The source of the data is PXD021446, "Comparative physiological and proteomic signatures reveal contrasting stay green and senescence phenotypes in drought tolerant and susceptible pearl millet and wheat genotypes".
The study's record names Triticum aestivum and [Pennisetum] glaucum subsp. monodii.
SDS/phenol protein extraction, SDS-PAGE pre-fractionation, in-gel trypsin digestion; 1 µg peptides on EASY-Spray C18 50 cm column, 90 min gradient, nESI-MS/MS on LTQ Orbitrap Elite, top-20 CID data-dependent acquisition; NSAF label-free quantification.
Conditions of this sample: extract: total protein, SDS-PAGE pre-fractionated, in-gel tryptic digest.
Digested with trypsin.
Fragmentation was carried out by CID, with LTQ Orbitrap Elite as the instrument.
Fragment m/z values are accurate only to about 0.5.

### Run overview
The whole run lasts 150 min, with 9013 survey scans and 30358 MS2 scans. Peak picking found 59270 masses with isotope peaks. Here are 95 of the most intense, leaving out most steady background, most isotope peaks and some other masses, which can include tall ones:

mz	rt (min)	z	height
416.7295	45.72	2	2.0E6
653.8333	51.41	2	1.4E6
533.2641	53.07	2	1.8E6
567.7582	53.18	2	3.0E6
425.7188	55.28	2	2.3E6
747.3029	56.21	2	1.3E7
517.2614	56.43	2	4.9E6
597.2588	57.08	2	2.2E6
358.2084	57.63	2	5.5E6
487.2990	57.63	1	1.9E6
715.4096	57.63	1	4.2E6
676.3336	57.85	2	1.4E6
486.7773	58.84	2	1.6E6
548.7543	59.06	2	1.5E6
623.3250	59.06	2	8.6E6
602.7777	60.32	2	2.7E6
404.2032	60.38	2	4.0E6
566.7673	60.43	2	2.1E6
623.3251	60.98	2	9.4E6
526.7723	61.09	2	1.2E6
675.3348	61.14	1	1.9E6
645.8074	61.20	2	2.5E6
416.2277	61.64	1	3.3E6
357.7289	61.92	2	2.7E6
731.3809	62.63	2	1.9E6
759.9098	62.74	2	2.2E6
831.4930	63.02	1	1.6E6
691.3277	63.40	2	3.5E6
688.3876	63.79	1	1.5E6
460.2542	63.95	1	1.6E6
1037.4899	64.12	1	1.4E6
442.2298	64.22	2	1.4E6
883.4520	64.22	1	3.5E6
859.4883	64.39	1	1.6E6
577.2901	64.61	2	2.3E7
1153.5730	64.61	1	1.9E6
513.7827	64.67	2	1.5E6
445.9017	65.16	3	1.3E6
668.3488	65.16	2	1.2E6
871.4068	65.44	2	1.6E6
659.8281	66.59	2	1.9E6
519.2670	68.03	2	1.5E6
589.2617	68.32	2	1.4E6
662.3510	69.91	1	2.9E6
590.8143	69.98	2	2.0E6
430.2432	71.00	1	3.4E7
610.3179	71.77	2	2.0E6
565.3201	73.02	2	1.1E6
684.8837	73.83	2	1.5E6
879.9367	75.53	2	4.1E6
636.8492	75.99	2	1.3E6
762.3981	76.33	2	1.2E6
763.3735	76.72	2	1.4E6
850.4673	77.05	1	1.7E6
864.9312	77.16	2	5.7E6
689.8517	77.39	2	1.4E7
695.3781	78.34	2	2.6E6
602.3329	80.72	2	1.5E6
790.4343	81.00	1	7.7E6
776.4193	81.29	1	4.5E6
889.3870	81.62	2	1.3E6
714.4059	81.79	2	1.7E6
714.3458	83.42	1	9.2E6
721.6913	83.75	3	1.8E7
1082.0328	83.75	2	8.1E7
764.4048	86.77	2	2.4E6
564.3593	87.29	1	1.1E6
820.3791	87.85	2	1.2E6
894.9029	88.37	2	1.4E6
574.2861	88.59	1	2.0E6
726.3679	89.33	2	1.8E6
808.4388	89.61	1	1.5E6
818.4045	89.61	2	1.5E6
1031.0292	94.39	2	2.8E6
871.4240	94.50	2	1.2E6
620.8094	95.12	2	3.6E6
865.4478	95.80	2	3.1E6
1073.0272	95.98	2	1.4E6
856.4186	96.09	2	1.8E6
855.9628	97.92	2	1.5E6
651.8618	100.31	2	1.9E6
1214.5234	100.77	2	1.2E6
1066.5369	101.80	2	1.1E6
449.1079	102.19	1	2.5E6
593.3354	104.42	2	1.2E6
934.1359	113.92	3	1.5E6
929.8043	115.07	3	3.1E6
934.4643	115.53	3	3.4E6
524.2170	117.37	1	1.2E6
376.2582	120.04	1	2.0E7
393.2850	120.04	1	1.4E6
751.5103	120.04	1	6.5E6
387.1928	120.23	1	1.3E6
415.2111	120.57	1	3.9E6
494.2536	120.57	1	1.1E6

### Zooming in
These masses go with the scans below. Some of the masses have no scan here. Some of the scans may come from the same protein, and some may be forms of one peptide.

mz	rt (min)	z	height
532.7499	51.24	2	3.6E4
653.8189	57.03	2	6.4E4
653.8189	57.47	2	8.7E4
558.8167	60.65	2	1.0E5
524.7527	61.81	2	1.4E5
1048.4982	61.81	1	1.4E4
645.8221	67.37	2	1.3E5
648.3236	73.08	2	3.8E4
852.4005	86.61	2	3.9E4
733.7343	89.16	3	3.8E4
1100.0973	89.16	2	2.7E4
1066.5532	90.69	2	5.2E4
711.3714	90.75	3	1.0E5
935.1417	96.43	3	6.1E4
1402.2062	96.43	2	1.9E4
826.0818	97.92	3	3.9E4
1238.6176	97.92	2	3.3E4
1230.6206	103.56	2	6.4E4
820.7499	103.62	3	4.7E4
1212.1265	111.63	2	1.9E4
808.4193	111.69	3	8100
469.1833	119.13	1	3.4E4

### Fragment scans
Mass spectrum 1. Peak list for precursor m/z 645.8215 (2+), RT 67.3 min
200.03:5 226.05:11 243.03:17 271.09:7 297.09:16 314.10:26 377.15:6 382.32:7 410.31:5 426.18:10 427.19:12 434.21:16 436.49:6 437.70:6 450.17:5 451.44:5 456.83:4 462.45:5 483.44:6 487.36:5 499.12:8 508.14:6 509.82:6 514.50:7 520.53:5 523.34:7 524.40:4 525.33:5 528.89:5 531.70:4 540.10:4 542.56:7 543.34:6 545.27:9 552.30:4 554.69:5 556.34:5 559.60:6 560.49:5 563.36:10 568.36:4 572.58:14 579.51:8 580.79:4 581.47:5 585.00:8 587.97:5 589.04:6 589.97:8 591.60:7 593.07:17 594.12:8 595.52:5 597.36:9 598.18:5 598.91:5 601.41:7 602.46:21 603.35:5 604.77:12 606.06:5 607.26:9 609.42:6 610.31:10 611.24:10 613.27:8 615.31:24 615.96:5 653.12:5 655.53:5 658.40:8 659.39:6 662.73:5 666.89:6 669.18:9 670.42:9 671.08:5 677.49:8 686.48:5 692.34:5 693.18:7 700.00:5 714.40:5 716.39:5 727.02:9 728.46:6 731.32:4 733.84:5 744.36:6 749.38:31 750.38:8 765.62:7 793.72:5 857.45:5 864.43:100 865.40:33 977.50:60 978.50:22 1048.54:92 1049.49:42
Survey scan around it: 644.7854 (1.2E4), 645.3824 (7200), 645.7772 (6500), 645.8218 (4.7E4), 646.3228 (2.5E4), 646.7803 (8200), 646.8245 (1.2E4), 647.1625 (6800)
Suggested sequence: AK[Carbamyl]AIDDAEGMVK (prob. 0.85)
Protein: Dihydrolipoyl dehydrogenase (LOC123114079, W5A874, Triticum aestivum)
Marked peaks: 226.05 (b2-17), 243.03 (b2), 297.09 (b3-17), 314.10 (b3), 377.15 (y3), 410.31 (b4-17), 427.19 (b4), 434.21 (y4), 525.33 (b5-17), 545.27 (y5-18), 563.36 (y5), 610.31 (y11^2+), 728.46 (b7), 731.32 (y7-18), 749.38 (y7), 750.38 (y7 iso1), 857.45 (b8), 864.43 (y8), 865.40 (y8 iso1), 977.50 (y9), 978.50 (y9 iso1), 1048.54 (y10), 1049.49 (y10 iso1)

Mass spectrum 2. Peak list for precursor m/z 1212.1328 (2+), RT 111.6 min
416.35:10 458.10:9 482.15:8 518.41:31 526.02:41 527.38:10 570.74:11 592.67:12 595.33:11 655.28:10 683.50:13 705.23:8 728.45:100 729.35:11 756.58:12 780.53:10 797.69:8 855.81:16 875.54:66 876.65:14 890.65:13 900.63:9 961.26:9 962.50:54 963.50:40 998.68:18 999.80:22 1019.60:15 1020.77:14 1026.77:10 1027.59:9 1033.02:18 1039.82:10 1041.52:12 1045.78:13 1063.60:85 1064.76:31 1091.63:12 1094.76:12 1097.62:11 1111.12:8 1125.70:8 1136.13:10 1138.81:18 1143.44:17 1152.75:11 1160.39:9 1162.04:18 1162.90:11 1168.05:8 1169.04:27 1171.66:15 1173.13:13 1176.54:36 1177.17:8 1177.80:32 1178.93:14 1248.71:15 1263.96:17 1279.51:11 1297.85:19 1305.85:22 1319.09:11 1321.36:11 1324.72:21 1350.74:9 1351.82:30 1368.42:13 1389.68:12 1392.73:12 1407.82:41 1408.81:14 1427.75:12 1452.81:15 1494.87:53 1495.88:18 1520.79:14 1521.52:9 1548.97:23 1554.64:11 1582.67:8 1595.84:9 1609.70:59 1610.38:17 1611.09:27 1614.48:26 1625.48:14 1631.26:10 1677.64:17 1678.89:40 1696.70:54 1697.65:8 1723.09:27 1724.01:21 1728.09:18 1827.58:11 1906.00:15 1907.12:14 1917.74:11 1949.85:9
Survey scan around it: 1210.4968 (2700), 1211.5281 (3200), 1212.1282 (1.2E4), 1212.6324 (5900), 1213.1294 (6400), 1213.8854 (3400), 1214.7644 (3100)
Suggested sequence: DGISGGTIIDSGSSITSFPLPVFR (prob. 0.99)
Protein: Peptidase A1 domain-containing protein (LOC123093674, A0A3B6IZ14, Triticum aestivum)
Marked peaks: 518.41 (y4), 683.50 (b8-18), 728.45 (y6), 729.35 (y6 iso1), 875.54 (y7), 876.65 (y7 iso1), 962.50 (y8), 963.50 (y8 iso1), 1063.60 (y9), 1064.76 (y9 iso1), 1160.39 (b13), 1176.54 (y10), 1263.96 (y11), 1350.74 (y12), 1407.82 (y13), 1408.81 (y13 iso1), 1494.87 (y14), 1495.88 (y14 iso1), 1609.70 (y15), 1723.09 (y16), 1724.01 (y16 iso1), 1906.00 (b20), 1907.12 (b20 iso1)

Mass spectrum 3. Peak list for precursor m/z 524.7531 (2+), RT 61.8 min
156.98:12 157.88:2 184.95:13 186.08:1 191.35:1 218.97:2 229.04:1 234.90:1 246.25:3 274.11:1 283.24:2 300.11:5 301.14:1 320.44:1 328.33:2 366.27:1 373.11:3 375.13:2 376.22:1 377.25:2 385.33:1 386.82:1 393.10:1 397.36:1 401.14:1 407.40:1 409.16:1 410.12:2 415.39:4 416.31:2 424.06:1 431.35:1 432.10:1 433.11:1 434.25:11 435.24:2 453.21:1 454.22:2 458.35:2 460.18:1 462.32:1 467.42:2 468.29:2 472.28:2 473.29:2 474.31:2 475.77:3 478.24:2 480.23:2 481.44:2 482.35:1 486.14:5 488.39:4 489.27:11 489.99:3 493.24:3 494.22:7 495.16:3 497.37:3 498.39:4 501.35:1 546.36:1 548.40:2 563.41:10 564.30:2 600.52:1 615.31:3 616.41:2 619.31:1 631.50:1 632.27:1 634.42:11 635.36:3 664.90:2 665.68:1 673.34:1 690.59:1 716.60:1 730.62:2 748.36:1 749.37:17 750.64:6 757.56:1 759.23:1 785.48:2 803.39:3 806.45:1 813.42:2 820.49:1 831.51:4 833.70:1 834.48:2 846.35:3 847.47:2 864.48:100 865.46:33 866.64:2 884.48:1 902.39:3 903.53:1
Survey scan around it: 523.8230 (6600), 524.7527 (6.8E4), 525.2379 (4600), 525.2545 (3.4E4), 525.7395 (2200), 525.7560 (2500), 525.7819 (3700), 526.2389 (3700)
Relative to scan 1, this peptide measures about 242.14 Da lighter. The peaks in common include that scan's y4, y5, y7 and y8. Shifted by that mass, divided by the ion's charge: that scan's b4 to 184.95 (b2 here), b7 to 486.14 (b5 here), b8 to 615.31 (b6 here), y11^2+ to 489.27 (y9^2+ here).
Suggested sequence: AIDDAEGMVK (prob. 0.99)
Protein: Dihydrolipoyl dehydrogenase (LOC123114079, W5A874, Triticum aestivum)
Marked peaks: 156.98 (a2), 184.95 (b2), 246.25 (y2), 300.11 (b3), 415.39 (b4), 434.25 (y4), 435.24 (y4 iso1), 486.14 (b5), 489.27 (y9^2+), 563.41 (y5), 564.30 (y5 iso1), 615.31 (b6), 634.42 (y6), 635.36 (y6 iso1), 749.37 (y7), 785.48 (b8-18), 803.39 (b8), 846.35 (y8-18), 864.48 (y8), 865.46 (y8 iso1), 902.39 (b9), 903.53 (b9 iso1)

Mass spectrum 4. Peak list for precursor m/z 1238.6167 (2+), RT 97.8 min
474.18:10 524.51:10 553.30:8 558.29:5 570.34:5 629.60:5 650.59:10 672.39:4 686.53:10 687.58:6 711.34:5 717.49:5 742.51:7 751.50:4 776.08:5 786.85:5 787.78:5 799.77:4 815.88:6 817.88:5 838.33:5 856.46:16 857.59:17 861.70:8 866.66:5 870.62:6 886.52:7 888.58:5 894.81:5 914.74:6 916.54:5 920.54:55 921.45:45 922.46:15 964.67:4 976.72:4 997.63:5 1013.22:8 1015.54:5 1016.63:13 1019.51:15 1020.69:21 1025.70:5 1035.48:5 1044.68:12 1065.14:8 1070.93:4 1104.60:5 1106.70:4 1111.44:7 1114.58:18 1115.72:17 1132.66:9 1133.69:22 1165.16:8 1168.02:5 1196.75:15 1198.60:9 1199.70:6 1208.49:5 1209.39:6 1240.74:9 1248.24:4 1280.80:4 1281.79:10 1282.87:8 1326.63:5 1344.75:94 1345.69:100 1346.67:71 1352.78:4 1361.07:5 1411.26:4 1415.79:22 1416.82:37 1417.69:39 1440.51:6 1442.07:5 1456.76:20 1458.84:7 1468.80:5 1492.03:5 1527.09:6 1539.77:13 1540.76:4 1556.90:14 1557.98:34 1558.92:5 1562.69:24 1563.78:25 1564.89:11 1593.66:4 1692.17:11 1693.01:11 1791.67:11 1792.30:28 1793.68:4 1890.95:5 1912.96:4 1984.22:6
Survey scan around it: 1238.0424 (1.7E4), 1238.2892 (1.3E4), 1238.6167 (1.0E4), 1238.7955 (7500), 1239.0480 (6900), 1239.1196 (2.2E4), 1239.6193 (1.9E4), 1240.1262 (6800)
Suggested sequence: LGSEVTVVEFAPDIVPSM[Oxidation]DGEIR (prob. 0.90)
Protein: Dihydrolipoyl dehydrogenase (LOC123114079, W5A874, Triticum aestivum)
Marked peaks: 474.18 (y4), 686.53 (b7), 886.52 (a9), 920.54 (y8), 1019.51 (y9), 1114.58 (y10-18 or b11-18), 1132.66 (y10 or b11), 1344.75 (y12), 1415.79 (y13), 1556.90 (b15), 1562.69 (y14), 1563.78 (y14 iso1)

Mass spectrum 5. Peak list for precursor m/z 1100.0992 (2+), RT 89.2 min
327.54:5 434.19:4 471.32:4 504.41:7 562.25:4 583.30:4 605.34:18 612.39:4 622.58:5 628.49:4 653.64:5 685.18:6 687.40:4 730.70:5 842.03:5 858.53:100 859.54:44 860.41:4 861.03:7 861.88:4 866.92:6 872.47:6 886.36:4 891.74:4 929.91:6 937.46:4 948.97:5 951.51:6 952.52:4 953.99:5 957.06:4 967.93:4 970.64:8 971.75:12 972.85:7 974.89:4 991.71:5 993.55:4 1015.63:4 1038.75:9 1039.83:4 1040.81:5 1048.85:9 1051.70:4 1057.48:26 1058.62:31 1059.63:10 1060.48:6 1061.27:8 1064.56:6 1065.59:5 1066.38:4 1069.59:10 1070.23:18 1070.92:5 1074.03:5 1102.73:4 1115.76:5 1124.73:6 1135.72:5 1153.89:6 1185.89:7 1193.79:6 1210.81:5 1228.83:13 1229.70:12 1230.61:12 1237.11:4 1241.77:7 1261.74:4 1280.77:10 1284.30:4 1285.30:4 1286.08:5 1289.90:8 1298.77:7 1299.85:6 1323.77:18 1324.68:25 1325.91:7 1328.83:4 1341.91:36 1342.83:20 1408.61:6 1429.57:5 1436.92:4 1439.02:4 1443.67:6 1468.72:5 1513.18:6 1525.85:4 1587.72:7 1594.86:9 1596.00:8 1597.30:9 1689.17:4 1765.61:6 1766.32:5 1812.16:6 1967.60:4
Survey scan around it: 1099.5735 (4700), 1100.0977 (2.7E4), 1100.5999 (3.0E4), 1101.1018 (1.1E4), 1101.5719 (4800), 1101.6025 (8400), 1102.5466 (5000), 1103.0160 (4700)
Suggested sequence: NIIVATGSDVK[Carbamyl]SLPGVTIDEK (prob. 0.90)
Protein: Dihydrolipoyl dehydrogenase (LOC123114079, W5A874, Triticum aestivum)
Marked peaks: 504.41 (y4), 605.34 (y5), 612.39 (b6), 687.40 (y6-17), 858.53 (y8), 859.54 (y8 iso1), 970.64 (b10), 971.75 (y9), 972.85 (y9 iso1), 1058.62 (y10), 1059.63 (y10 iso1), 1124.73 (b11-17), 1228.83 (b12), 1229.70 (y11), 1323.77 (b13-18), 1324.68 (b13-17), 1328.83 (y12), 1341.91 (b13), 1342.83 (b13 iso1), 1594.86 (b16), 1596.00 (b16 iso1)

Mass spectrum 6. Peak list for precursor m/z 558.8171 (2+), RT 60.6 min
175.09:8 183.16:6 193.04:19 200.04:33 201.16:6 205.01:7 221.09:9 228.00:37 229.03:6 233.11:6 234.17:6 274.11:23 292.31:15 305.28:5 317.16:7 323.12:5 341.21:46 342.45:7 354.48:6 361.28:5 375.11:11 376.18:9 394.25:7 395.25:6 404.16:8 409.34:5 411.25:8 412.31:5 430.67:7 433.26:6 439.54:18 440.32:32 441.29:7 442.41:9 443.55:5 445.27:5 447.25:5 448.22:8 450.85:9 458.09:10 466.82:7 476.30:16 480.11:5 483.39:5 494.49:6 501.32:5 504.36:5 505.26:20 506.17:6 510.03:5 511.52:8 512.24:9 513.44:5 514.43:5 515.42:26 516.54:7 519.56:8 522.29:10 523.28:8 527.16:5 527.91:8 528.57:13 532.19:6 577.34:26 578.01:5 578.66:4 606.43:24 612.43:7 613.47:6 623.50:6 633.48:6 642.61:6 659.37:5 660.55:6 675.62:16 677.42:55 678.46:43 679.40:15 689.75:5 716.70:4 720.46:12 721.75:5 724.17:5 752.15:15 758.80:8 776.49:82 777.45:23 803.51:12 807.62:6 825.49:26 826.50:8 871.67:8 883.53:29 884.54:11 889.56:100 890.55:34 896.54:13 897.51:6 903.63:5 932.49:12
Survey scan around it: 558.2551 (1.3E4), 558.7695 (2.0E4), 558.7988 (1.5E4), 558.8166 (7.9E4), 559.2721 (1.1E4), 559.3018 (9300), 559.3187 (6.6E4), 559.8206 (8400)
Suggested sequence: NIIVATGSDVK (prob. 0.99)
Protein: Dihydrolipoyl dehydrogenase (LOC123114079, W5A874, Triticum aestivum)
Marked peaks: 200.04 (a2), 228.00 (b2), 341.21 (b3), 361.28 (y3), 440.32 (b4), 441.29 (b4 iso1), 448.22 (y4), 483.39 (a5), 505.26 (y5), 506.17 (y5 iso1), 606.43 (y6), 612.43 (b6), 659.37 (y7-18), 677.42 (y7), 776.49 (y8), 777.45 (y8 iso1), 889.56 (y9), 890.55 (y9 iso1)

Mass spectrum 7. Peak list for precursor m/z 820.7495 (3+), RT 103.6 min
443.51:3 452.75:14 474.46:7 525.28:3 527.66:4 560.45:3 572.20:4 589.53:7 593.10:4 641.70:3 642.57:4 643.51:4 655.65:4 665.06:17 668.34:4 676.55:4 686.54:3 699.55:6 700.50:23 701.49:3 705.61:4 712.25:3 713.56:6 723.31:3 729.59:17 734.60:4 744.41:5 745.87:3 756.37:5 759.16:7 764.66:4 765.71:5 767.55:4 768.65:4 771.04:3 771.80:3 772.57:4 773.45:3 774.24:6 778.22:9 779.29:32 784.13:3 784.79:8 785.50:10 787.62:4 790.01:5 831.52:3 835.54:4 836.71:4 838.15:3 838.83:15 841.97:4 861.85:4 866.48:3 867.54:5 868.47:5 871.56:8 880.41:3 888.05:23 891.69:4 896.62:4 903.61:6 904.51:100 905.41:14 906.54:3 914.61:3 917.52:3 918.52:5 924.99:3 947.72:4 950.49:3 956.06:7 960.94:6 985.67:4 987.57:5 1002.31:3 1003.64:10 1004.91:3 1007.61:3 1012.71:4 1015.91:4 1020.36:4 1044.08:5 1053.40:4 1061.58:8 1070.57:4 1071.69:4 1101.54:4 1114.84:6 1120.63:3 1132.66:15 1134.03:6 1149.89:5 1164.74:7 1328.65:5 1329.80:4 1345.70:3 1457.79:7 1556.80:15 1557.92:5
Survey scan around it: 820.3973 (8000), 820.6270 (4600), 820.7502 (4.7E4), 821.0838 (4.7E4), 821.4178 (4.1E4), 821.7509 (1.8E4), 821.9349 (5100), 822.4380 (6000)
Against scan 4, this peptide measures about 15.99 Da lighter. Recurring here: that scan's b15. Shifted by that mass: scan 4's y8 to 904.51, y9 to 1003.64, y12 to 1328.65.
Suggested sequence: LGSEVTVVEFAPDIVPSMDGEIR (prob. 0.90)
Protein: Dihydrolipoyl dehydrogenase (LOC123114079, W5A874, Triticum aestivum)
Marked peaks: 452.75 (y8^2+), 665.06 (y12^2+), 700.50 (y13^2+), 729.59 (b14^2+), 779.29 (b15^2+), 785.50 (b8), 838.83 (y15^2+), 888.05 (y16^2+), 904.51 (y8), 905.41 (y8 iso1), 914.61 (b9), 1003.64 (y9), 1061.58 (b10), 1132.66 (b11), 1328.65 (y12), 1329.80 (y12 iso1), 1457.79 (b14), 1556.80 (b15), 1557.92 (b15 iso1)

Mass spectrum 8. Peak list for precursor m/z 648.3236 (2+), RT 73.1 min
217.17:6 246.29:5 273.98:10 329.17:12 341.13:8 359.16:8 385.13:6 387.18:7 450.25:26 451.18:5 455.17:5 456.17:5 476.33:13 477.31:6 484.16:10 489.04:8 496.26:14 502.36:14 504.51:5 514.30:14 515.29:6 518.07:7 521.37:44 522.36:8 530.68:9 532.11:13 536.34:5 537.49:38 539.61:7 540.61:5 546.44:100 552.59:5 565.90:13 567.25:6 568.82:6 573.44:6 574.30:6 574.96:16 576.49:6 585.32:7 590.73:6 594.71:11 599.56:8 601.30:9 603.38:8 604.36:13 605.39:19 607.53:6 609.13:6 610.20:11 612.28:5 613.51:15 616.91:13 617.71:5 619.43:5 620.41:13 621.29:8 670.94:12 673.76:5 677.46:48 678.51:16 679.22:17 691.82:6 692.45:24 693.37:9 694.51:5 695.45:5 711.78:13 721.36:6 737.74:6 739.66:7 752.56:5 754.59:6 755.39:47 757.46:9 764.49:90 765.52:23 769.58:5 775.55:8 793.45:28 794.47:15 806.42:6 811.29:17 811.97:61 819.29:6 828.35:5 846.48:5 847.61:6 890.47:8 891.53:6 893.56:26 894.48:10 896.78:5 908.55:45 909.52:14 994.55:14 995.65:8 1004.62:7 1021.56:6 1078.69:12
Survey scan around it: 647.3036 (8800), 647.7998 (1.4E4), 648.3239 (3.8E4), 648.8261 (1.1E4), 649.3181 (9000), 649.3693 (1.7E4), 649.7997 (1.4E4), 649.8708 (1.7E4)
Suggested sequence: FGPTESGVAGFAR (prob. 0.99)
Protein: Peptidase A1 domain-containing protein (LOC123093674, A0A3B6IZ14, Triticum aestivum)
Marked peaks: 246.29 (y2), 450.25 (y4), 451.18 (y4 iso1), 514.30 (b5-18), 521.37 (y5), 522.36 (y5 iso1), 537.49 (y11-18^2+), 546.44 (y11^2+), 574.96 (y12^2+), 601.30 (b6-18), 603.38 (y6-17), 619.43 (b6), 620.41 (y6), 677.46 (y7), 678.51 (y7 iso1), 757.46 (b8-18), 764.49 (y8), 765.52 (y8 iso1), 775.55 (b8), 846.48 (b9), 893.56 (y9), 894.48 (y9 iso1), 994.55 (y10), 995.65 (y10 iso1)

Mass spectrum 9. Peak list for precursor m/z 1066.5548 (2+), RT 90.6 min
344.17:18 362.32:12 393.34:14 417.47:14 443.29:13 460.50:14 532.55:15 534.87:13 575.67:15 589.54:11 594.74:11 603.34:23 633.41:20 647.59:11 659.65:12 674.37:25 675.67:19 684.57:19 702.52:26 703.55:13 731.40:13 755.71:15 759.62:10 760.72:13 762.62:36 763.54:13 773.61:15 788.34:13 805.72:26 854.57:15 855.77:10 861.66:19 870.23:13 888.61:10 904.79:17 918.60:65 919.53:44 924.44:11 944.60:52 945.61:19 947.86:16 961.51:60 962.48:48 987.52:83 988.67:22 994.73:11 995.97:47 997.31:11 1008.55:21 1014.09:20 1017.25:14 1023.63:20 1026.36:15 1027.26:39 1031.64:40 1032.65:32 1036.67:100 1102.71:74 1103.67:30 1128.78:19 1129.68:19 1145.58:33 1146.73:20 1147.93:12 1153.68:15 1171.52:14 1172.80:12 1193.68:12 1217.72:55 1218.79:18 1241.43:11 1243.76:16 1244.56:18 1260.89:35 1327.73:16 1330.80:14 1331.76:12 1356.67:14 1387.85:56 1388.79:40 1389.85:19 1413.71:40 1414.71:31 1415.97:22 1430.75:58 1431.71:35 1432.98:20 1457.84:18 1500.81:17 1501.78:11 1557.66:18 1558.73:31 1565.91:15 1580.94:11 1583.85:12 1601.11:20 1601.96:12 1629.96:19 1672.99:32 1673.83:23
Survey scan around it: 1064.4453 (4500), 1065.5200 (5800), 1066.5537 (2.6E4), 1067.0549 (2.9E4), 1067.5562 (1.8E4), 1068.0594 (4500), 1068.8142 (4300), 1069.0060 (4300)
Suggested sequence: VPYTAGIGLDAIGVETDK[Carbamyl]GGR (prob. 0.65)
Protein: Dihydrolipoyl dehydrogenase (LOC123114079, W5A874, Triticum aestivum), if the peptide is right
Marked peaks: 443.29 (b4-18 or y4-17), 674.37 (a7), 702.52 (b7), 703.55 (b7 iso1), 731.40 (a8), 788.34 (y7-17), 854.57 (b9-18), 855.77 (b9-18 iso1), 961.51 (y9), 987.52 (b10), 988.67 (b10 iso1), 1017.25 (y20^2+), 1145.58 (y11), 1146.73 (y11 iso1), 1153.68 (b12-18), 1171.52 (b12), 1327.73 (b14), 1356.67 (y13-17), 1430.75 (y14), 1431.71 (y14 iso1), 1583.85 (y16-17), 1672.99 (b17), 1673.83 (b17 iso1)

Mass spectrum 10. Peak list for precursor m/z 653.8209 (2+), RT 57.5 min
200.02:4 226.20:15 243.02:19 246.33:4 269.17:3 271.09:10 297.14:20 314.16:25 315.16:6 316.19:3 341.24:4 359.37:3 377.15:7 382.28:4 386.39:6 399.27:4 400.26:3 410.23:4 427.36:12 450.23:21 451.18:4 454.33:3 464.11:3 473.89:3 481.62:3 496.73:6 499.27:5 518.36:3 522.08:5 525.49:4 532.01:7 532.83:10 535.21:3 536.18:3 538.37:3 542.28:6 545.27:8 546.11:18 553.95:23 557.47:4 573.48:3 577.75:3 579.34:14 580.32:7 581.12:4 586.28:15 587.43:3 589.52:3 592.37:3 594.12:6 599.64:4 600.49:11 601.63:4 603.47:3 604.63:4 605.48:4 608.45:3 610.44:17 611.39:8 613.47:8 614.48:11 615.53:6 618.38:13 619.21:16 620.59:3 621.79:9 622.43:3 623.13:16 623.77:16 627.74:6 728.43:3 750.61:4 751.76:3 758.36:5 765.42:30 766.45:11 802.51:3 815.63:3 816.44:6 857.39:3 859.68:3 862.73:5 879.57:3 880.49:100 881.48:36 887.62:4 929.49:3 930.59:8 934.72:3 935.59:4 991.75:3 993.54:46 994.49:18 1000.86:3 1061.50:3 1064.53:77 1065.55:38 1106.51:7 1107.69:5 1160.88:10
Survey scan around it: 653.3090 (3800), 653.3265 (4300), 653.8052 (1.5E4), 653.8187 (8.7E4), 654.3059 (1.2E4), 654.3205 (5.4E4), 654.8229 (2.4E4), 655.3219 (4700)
Against scan 1, this peptide measures about 16.00 Da heavier. The peaks in common include that scan's b3, b4, b7 and b8. Moved by the same mass: that scan's y4 to 450.23, y5 to 579.34, y7 to 765.42, y8 to 880.49, y9 to 993.54.
Suggested sequence: AK[Carbamyl]AIDDAEGM[Oxidation]VK (prob. 0.90)
Protein: Dihydrolipoyl dehydrogenase (LOC123114079, W5A874, Triticum aestivum)
Marked peaks: 226.20 (b2-17), 246.33 (y2), 297.14 (b3-17), 314.16 (b3), 399.27 (a4), 410.23 (b4-17), 427.36 (b4), 450.23 (y4), 451.18 (y4 iso1), 532.83 (y10^2+), 542.28 (b5), 579.34 (y5), 618.38 (y11^2+), 728.43 (b7), 765.42 (y7), 766.45 (y7 iso1), 857.39 (b8), 880.49 (y8), 881.48 (y8 iso1), 993.54 (y9), 994.49 (y9 iso1), 1061.50 (b10), 1064.53 (y10), 1065.55 (y10 iso1)

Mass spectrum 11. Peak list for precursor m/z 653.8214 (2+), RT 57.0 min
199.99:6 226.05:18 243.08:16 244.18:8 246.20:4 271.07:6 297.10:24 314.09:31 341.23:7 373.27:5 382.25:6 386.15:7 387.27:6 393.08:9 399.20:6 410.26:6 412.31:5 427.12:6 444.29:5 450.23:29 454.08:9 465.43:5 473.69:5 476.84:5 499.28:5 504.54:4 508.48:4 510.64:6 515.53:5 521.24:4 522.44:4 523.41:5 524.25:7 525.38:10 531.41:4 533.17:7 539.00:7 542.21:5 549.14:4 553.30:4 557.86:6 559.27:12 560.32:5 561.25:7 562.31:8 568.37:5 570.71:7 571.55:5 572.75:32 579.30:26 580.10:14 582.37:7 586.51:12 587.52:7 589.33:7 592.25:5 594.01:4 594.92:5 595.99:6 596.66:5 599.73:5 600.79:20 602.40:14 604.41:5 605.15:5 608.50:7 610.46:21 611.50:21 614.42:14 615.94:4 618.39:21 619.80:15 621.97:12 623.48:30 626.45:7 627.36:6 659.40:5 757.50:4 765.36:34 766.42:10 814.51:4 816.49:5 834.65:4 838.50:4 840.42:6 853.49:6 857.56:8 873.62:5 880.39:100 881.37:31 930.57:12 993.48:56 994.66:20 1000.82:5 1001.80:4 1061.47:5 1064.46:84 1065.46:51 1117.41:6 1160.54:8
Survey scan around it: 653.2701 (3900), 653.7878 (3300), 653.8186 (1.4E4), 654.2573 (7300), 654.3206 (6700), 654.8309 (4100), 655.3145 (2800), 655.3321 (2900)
Same precursor as scan 10. The peaks in common include scan 10's y2, y4, y5, y7, y8, y9, y10 and y11^2+.
Suggested sequence: AK[Carbamyl]AIDDAEGM[Oxidation]VK (prob. 0.90)
Protein: Dihydrolipoyl dehydrogenase (LOC123114079, W5A874, Triticum aestivum)
Marked peaks: 226.05 (b2-17), 243.08 (b2), 246.20 (y2), 297.10 (b3-17), 314.09 (b3), 393.08 (y3), 399.20 (a4), 410.26 (b4-17), 450.23 (y4), 524.25 (b5-18), 525.38 (b5-17), 542.21 (b5), 561.25 (y5-18), 562.31 (y5-17), 579.30 (y5), 618.39 (y11^2+), 765.36 (y7), 766.42 (y7 iso1), 840.42 (b8-17), 880.39 (y8), 881.37 (y8 iso1), 993.48 (y9), 994.66 (y9 iso1), 1061.47 (b10), 1064.46 (y10), 1065.46 (y10 iso1), 1160.54 (b11)

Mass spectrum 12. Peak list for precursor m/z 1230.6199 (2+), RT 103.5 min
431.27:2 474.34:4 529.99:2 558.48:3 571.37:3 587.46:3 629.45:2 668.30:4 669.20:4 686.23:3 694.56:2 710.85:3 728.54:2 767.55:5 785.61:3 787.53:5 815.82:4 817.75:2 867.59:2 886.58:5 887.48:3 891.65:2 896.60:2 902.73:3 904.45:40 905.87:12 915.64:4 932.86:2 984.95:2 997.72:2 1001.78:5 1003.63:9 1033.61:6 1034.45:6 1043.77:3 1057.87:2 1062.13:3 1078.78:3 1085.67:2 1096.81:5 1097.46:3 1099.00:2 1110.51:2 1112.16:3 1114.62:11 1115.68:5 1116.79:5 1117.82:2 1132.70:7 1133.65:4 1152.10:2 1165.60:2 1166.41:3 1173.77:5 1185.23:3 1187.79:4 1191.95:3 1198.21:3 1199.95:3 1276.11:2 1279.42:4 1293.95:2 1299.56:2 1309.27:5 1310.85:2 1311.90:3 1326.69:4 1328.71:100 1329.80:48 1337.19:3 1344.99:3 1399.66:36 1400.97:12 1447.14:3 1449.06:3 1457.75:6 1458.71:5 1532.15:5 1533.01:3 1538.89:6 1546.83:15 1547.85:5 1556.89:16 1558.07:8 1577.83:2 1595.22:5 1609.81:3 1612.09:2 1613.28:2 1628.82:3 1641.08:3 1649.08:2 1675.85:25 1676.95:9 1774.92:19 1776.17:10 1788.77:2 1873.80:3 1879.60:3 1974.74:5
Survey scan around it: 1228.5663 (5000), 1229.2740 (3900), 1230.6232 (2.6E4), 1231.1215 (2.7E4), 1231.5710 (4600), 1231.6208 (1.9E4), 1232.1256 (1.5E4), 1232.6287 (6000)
The same neutral mass as scan 7, in a different charge state and at about the same time. Recurring here: scan 7's b8, b11, b14, b15, y8, y9 and y12.
Suggested sequence: LGSEVTVVEFAPDIVPSMDGEIR (prob. 0.99)
Protein: Dihydrolipoyl dehydrogenase (LOC123114079, W5A874, Triticum aestivum)
Marked peaks: 474.34 (y4), 571.37 (y5-18), 587.46 (b6), 767.55 (b8-18), 785.61 (b8), 886.58 (a9), 896.60 (b9-18), 904.45 (y8), 1003.63 (y9), 1033.61 (a10), 1114.62 (b11-18), 1115.68 (b11-18 iso1), 1132.70 (b11), 1133.65 (b11 iso1), 1326.69 (b13-18), 1328.71 (y12), 1329.80 (y12 iso1), 1399.66 (y13), 1457.75 (b14), 1458.71 (b14 iso1), 1538.89 (b15-18), 1546.83 (y14), 1547.85 (y14 iso1), 1556.89 (b15), 1558.07 (b15 iso1), 1675.85 (y15), 1676.95 (y15 iso1), 1774.92 (y16)

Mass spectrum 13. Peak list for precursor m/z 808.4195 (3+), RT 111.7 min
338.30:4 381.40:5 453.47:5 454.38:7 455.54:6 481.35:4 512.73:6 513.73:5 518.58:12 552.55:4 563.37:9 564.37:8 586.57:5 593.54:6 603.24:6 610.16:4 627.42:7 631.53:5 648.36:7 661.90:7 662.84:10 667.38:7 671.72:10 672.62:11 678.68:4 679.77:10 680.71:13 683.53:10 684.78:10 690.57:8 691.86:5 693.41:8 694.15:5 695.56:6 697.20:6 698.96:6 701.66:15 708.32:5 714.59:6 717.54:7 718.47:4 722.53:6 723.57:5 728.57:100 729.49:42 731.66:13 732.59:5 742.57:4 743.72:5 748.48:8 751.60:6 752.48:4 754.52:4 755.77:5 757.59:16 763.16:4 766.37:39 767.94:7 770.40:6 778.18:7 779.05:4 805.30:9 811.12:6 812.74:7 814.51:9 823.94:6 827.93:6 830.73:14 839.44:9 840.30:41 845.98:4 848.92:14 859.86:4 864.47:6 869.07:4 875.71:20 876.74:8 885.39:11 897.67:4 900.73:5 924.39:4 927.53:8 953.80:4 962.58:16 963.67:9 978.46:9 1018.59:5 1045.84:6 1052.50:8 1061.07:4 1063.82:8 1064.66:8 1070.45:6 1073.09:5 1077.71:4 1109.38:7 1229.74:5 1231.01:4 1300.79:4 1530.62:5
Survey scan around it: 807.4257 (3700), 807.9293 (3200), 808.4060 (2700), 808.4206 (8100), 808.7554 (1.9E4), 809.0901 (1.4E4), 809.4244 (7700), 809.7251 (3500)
Same neutral mass as scan 2, in a different charge state and at about the same time. Recurring here: that scan's y4, y6, y7, y8 and y9.
Suggested sequence: DGISGGTIIDSGSSITSFPLPVFR (prob. 0.90)
Protein: Peptidase A1 domain-containing protein (LOC123093674, A0A3B6IZ14, Triticum aestivum)
Marked peaks: 518.58 (y4), 631.53 (y5), 683.53 (b8-18), 701.66 (b8), 728.57 (y6), 729.49 (y6 iso1), 731.66 (b16^2+), 766.37 (b17-18^2+), 814.51 (b9), 839.44 (b18-18^2+), 875.71 (y7), 876.74 (y7 iso1), 962.58 (y8), 963.67 (y8 iso1), 1063.82 (y9)

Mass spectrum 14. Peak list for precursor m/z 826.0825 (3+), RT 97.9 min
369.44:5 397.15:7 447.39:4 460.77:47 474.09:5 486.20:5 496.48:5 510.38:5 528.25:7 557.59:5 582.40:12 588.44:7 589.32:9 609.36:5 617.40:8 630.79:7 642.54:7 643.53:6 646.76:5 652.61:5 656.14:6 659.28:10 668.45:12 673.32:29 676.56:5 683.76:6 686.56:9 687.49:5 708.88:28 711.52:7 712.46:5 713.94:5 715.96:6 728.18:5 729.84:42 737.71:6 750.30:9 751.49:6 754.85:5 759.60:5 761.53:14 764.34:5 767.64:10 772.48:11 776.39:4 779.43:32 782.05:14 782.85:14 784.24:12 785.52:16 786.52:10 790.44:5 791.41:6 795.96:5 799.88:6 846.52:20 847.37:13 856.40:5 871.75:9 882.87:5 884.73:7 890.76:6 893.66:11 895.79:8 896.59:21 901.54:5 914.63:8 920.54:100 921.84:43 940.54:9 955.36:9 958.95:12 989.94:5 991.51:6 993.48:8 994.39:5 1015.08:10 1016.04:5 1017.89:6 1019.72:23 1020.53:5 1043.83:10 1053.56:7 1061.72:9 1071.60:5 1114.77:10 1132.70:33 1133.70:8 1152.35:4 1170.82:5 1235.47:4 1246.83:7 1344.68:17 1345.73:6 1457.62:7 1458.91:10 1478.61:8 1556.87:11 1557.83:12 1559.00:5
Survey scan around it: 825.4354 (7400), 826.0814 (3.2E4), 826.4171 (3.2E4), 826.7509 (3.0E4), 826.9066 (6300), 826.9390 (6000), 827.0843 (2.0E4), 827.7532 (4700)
The same neutral mass as scan 4, at another charge and at about the same time. Shared peaks include that scan's b7, b15, y8 and y9.
Suggested sequence: LGSEVTVVEFAPDIVPSM[Oxidation]DGEIR (prob. 0.99)
Protein: Dihydrolipoyl dehydrogenase (LOC123114079, W5A874, Triticum aestivum)
Marked peaks: 460.77 (y8^2+), 589.32 (y5), 668.45 (b7-18), 673.32 (y12^2+ or b13^2+), 686.56 (b7), 687.49 (b7 iso1), 729.84 (b14^2+), 782.05 (y14^2+), 785.52 (b8), 786.52 (b8 iso1), 846.52 (y15^2+), 914.63 (b9), 920.54 (y8), 1019.72 (y9), 1020.53 (y9 iso1), 1061.72 (b10), 1132.70 (y10 or b11), 1344.68 (y12 or b13), 1556.87 (b15), 1557.83 (b15 iso1)

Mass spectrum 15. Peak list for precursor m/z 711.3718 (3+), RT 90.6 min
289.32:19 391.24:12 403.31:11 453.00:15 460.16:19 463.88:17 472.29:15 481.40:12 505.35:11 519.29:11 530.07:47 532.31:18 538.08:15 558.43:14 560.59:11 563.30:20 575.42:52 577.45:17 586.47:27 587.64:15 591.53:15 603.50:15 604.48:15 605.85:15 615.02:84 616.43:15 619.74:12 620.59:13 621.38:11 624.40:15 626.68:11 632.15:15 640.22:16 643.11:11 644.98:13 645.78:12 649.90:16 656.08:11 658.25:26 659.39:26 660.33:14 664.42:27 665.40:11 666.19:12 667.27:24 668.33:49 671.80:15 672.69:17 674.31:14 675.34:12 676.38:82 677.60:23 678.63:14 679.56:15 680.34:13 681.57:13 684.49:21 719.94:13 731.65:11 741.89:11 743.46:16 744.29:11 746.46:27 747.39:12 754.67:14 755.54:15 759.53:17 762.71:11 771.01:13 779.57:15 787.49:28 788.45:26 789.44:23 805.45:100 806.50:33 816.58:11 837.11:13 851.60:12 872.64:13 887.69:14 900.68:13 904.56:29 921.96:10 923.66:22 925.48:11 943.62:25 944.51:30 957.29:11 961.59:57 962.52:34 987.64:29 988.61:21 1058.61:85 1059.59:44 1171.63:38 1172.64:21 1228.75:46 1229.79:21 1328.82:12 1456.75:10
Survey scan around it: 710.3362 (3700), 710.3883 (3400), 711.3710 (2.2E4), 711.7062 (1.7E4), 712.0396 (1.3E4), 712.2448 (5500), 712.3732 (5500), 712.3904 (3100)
Suggested sequence: VPYTAGIGLDAIGVETDK[Carbamyl]GGR (prob. 0.90)
Protein: Dihydrolipoyl dehydrogenase (LOC123114079, W5A874, Triticum aestivum)
Marked peaks: 289.32 (y3), 403.31 (y7^2+), 530.07 (b11^2+), 532.31 (b5), 538.08 (y10^2+), 575.42 (y5), 586.47 (b12^2+), 615.02 (b13^2+), 659.39 (y6-17), 660.33 (y6-17 iso1), 664.42 (b14^2+), 676.38 (y6), 684.49 (b7-18), 759.53 (b8), 779.57 (b16^2+), 787.49 (y7-18), 805.45 (y7), 806.50 (y7 iso1), 872.64 (b9), 904.56 (y8), 944.51 (y9-17), 961.59 (y9), 962.52 (y9 iso1), 987.64 (b10), 988.61 (b10 iso1), 1058.61 (b11), 1059.59 (b11 iso1), 1171.63 (b12), 1172.64 (b12 iso1), 1228.75 (b13), 1229.79 (b13 iso1)

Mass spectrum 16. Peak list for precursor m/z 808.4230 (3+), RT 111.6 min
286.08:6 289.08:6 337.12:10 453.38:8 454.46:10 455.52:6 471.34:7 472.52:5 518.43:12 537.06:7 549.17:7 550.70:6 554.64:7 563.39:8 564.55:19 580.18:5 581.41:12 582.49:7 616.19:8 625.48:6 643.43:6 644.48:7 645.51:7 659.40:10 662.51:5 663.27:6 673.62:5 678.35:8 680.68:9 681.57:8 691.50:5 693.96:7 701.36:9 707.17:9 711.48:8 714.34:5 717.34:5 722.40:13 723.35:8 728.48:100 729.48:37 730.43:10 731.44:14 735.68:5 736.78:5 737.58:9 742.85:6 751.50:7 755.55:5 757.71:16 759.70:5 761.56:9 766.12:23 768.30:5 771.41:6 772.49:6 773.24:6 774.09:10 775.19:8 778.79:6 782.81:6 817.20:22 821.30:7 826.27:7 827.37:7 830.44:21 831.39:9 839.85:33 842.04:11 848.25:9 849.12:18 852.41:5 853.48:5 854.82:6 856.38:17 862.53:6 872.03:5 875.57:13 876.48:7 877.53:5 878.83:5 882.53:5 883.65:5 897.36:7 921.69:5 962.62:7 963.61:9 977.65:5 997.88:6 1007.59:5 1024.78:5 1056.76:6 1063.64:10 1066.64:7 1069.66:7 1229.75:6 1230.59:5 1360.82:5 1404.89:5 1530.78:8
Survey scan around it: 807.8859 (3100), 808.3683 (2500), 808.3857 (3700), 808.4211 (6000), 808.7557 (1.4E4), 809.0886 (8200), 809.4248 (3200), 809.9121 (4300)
The same neutral mass as scan 2, in a different charge state and at about the same time. The peaks in common include that scan's y4, y6, y7, y8 and y9.
Suggested sequence: DGISGGTIIDSGSSITSFPLPVFR (prob. 0.90)
Protein: Peptidase A1 domain-containing protein (LOC123093674, A0A3B6IZ14, Triticum aestivum)
Marked peaks: 286.08 (b3), 518.43 (y4), 680.68 (b15^2+), 701.36 (b8), 711.48 (y6-17), 722.40 (b16-18^2+), 728.48 (y6), 729.48 (y6 iso1), 731.44 (b16^2+), 766.12 (b17-18^2+), 839.85 (b18-18^2+), 848.25 (b18^2+), 875.57 (y7), 876.48 (y7 iso1), 962.62 (y8), 1063.64 (y9), 1069.66 (y21^2+), 1360.82 (b15), 1530.78 (b17-18)

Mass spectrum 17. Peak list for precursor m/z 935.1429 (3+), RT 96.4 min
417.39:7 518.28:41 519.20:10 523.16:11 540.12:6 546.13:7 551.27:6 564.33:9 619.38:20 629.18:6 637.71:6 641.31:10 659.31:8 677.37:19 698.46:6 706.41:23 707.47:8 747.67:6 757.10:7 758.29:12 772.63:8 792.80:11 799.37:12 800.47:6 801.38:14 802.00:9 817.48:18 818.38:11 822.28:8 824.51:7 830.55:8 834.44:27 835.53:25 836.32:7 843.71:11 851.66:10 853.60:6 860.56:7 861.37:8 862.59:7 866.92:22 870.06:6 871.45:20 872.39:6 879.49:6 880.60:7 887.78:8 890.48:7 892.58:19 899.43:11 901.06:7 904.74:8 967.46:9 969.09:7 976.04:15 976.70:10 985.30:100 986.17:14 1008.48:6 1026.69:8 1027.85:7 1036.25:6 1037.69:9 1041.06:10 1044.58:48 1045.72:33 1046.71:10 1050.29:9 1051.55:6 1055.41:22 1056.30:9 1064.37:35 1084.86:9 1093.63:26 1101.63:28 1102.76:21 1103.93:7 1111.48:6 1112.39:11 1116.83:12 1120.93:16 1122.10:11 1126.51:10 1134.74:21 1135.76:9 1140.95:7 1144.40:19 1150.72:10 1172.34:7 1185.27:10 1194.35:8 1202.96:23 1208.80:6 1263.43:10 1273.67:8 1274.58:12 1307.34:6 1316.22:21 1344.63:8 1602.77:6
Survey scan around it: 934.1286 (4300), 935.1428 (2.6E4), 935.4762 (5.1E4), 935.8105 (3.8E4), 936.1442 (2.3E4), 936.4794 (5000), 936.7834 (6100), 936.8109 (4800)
Suggested sequence: TSPMFLGTPDNLGAQATGPIQSTPFVR (prob. 0.99)
Protein: Peptidase A1 domain-containing protein (LOC123093674, A0A3B6IZ14, Triticum aestivum)
Marked peaks: 518.28 (y4), 519.20 (y4 iso1), 564.33 (b5), 619.38 (y5), 659.31 (b6-18), 677.37 (b6), 706.41 (y6), 707.47 (y6 iso1), 801.38 (b16^2+), 817.48 (y7-17 or b8-18), 834.44 (y7), 870.06 (y17-18^2+), 871.45 (b18-18^2+), 880.60 (b18^2+), 976.70 (b20-18^2+ or y19-17^2+), 985.30 (y19^2+), 1026.69 (y20-18^2+ or y9-18), 1044.58 (y9), 1045.72 (y9 iso1), 1064.37 (y21^2+), 1101.63 (y10), 1102.76 (y10 iso1), 1120.93 (y22^2+), 1134.74 (b23-18^2+), 1185.27 (y23-18^2+), 1194.35 (y23^2+), 1273.67 (y12), 1274.58 (b12)

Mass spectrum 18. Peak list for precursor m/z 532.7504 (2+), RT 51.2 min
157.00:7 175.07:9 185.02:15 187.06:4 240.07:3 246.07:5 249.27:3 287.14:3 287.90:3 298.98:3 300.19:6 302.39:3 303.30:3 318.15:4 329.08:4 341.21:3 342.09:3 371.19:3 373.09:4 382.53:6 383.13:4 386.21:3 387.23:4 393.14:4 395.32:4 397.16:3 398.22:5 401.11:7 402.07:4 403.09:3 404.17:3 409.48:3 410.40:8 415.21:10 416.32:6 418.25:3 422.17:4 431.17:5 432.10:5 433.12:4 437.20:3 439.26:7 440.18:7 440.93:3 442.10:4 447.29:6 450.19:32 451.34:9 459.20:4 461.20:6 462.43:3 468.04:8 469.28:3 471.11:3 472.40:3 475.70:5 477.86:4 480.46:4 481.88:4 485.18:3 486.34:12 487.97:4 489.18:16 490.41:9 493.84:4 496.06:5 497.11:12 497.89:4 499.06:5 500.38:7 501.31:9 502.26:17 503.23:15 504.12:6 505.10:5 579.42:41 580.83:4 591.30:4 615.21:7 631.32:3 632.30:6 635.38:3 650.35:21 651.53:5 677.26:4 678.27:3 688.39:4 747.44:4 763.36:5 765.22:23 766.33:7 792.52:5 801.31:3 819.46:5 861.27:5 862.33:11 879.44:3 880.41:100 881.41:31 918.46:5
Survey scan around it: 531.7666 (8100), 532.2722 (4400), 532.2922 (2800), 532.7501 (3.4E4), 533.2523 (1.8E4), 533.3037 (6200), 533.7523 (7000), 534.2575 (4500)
Relative to scan 3, this peptide measures about 15.99 Da heavier. The peaks in common include scan 3's b2, b3, b4, b5 and b6. Moved by the same mass: that scan's b8 to 819.46, b9 to 918.46, y4 to 450.19, y5 to 579.42, y6 to 650.35.
Suggested sequence: AIDDAEGM[Oxidation]VK (prob. 0.99)
Protein: Dihydrolipoyl dehydrogenase (LOC123114079, W5A874, Triticum aestivum)
Marked peaks: 185.02 (b2), 300.19 (b3), 387.23 (a4), 397.16 (b4-18), 415.21 (b4), 450.19 (y4), 451.34 (y4 iso1), 468.04 (b5-18), 486.34 (b5), 497.11 (y9^2+), 579.42 (y5), 615.21 (b6), 632.30 (y6-18), 650.35 (y6), 651.53 (y6 iso1), 765.22 (y7), 766.33 (y7 iso1), 801.31 (b8-18), 819.46 (b8), 862.33 (y8-18), 880.41 (y8), 881.41 (y8 iso1), 918.46 (b9)

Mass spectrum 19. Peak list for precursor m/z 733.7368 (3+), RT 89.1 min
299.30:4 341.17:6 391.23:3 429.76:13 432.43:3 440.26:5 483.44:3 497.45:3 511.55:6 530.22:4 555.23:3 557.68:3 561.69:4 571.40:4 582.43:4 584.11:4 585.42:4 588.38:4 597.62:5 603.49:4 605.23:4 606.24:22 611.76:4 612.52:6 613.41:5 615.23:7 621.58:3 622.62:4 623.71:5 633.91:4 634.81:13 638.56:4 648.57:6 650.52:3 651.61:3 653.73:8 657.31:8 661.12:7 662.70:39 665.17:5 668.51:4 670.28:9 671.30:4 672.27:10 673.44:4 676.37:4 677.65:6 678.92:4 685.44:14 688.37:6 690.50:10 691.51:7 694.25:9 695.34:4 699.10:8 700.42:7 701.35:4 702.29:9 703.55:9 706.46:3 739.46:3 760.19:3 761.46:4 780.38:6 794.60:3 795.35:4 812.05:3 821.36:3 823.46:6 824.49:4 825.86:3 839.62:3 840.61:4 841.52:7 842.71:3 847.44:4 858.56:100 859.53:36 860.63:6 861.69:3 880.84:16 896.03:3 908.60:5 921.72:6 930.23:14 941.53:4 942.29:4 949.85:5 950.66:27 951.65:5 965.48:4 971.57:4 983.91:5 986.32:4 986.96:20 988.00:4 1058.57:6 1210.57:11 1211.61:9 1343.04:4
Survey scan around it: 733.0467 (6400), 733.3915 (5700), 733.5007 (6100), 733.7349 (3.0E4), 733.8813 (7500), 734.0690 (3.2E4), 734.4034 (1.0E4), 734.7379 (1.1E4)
Same neutral mass as scan 5, at another charge and at about the same time. Recurring here: that scan's y5, y8, y9 and y10.
Suggested sequence: NIIVATGSDVK[Carbamyl]SLPGVTIDEK (prob. 0.80)
Protein: Dihydrolipoyl dehydrogenase (LOC123114079, W5A874, Triticum aestivum), if the peptide is right
Marked peaks: 341.17 (b3), 391.23 (y3), 429.76 (y8^2+), 440.26 (b4), 605.23 (y5), 662.70 (b13-18^2+), 761.46 (y7), 858.56 (y8), 859.53 (y8 iso1), 880.84 (y17^2+), 930.23 (y18^2+), 971.57 (y9), 986.96 (y19^2+), 1058.57 (y10), 1210.57 (b12-18), 1211.61 (b12-18 iso1)

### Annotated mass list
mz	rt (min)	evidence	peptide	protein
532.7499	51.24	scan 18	AIDDAEGM[Oxidation]VK	Dihydrolipoyl dehydrogenase (W5A874)
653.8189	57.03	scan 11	AK[Carbamyl]AIDDAEGM[Oxidation]VK	Dihydrolipoyl dehydrogenase (W5A874)
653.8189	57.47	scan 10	AK[Carbamyl]AIDDAEGM[Oxidation]VK	Dihydrolipoyl dehydrogenase (W5A874)
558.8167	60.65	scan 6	NIIVATGSDVK	Dihydrolipoyl dehydrogenase (W5A874)
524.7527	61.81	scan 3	AIDDAEGMVK	Dihydrolipoyl dehydrogenase (W5A874)
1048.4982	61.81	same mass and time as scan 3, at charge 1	AIDDAEGMVK	Dihydrolipoyl dehydrogenase (W5A874)
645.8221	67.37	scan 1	AK[Carbamyl]AIDDAEGMVK	Dihydrolipoyl dehydrogenase (W5A874)
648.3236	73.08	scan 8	FGPTESGVAGFAR	Peptidase A1 domain-containing protein (A0A3B6IZ14)
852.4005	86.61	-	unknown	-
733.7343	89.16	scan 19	NIIVATGSDVK[Carbamyl]SLPGVTIDEK (uncertain)	Dihydrolipoyl dehydrogenase (W5A874), if the peptide is right
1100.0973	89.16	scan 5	NIIVATGSDVK[Carbamyl]SLPGVTIDEK	Dihydrolipoyl dehydrogenase (W5A874)
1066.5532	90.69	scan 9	VPYTAGIGLDAIGVETDK[Carbamyl]GGR (uncertain)	Dihydrolipoyl dehydrogenase (W5A874), if the peptide is right
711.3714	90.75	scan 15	VPYTAGIGLDAIGVETDK[Carbamyl]GGR	Dihydrolipoyl dehydrogenase (W5A874)
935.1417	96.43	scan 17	TSPMFLGTPDNLGAQATGPIQSTPFVR	Peptidase A1 domain-containing protein (A0A3B6IZ14)
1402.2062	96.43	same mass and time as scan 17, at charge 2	TSPMFLGTPDNLGAQATGPIQSTPFVR	Peptidase A1 domain-containing protein (A0A3B6IZ14)
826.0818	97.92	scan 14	LGSEVTVVEFAPDIVPSM[Oxidation]DGEIR	Dihydrolipoyl dehydrogenase (W5A874)
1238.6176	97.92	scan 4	LGSEVTVVEFAPDIVPSM[Oxidation]DGEIR	Dihydrolipoyl dehydrogenase (W5A874)
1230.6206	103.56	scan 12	LGSEVTVVEFAPDIVPSMDGEIR	Dihydrolipoyl dehydrogenase (W5A874)
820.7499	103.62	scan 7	LGSEVTVVEFAPDIVPSMDGEIR	Dihydrolipoyl dehydrogenase (W5A874)
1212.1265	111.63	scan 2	DGISGGTIIDSGSSITSFPLPVFR	Peptidase A1 domain-containing protein (A0A3B6IZ14)
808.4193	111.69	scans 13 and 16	DGISGGTIIDSGSSITSFPLPVFR	Peptidase A1 domain-containing protein (A0A3B6IZ14)
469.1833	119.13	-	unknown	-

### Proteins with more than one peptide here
- Scans 1, 3, 4, 5, 6, 7, 10, 11, 12, 14, 15 and 18: 6 peptides of Dihydrolipoyl dehydrogenase (LOC123114079, W5A874, Triticum aestivum). These scans cover residues 174-194, 231-253, 310-330 and 423-434 of its 502 residues. Scans 9 and 19 may belong here too.
- Scans 2, 8, 13, 16 and 17: 3 peptides of Peptidase A1 domain-containing protein (LOC123093674, A0A3B6IZ14, Triticum aestivum). These scans cover residues 215-227, 253-279 and 314-337 of its 454 residues.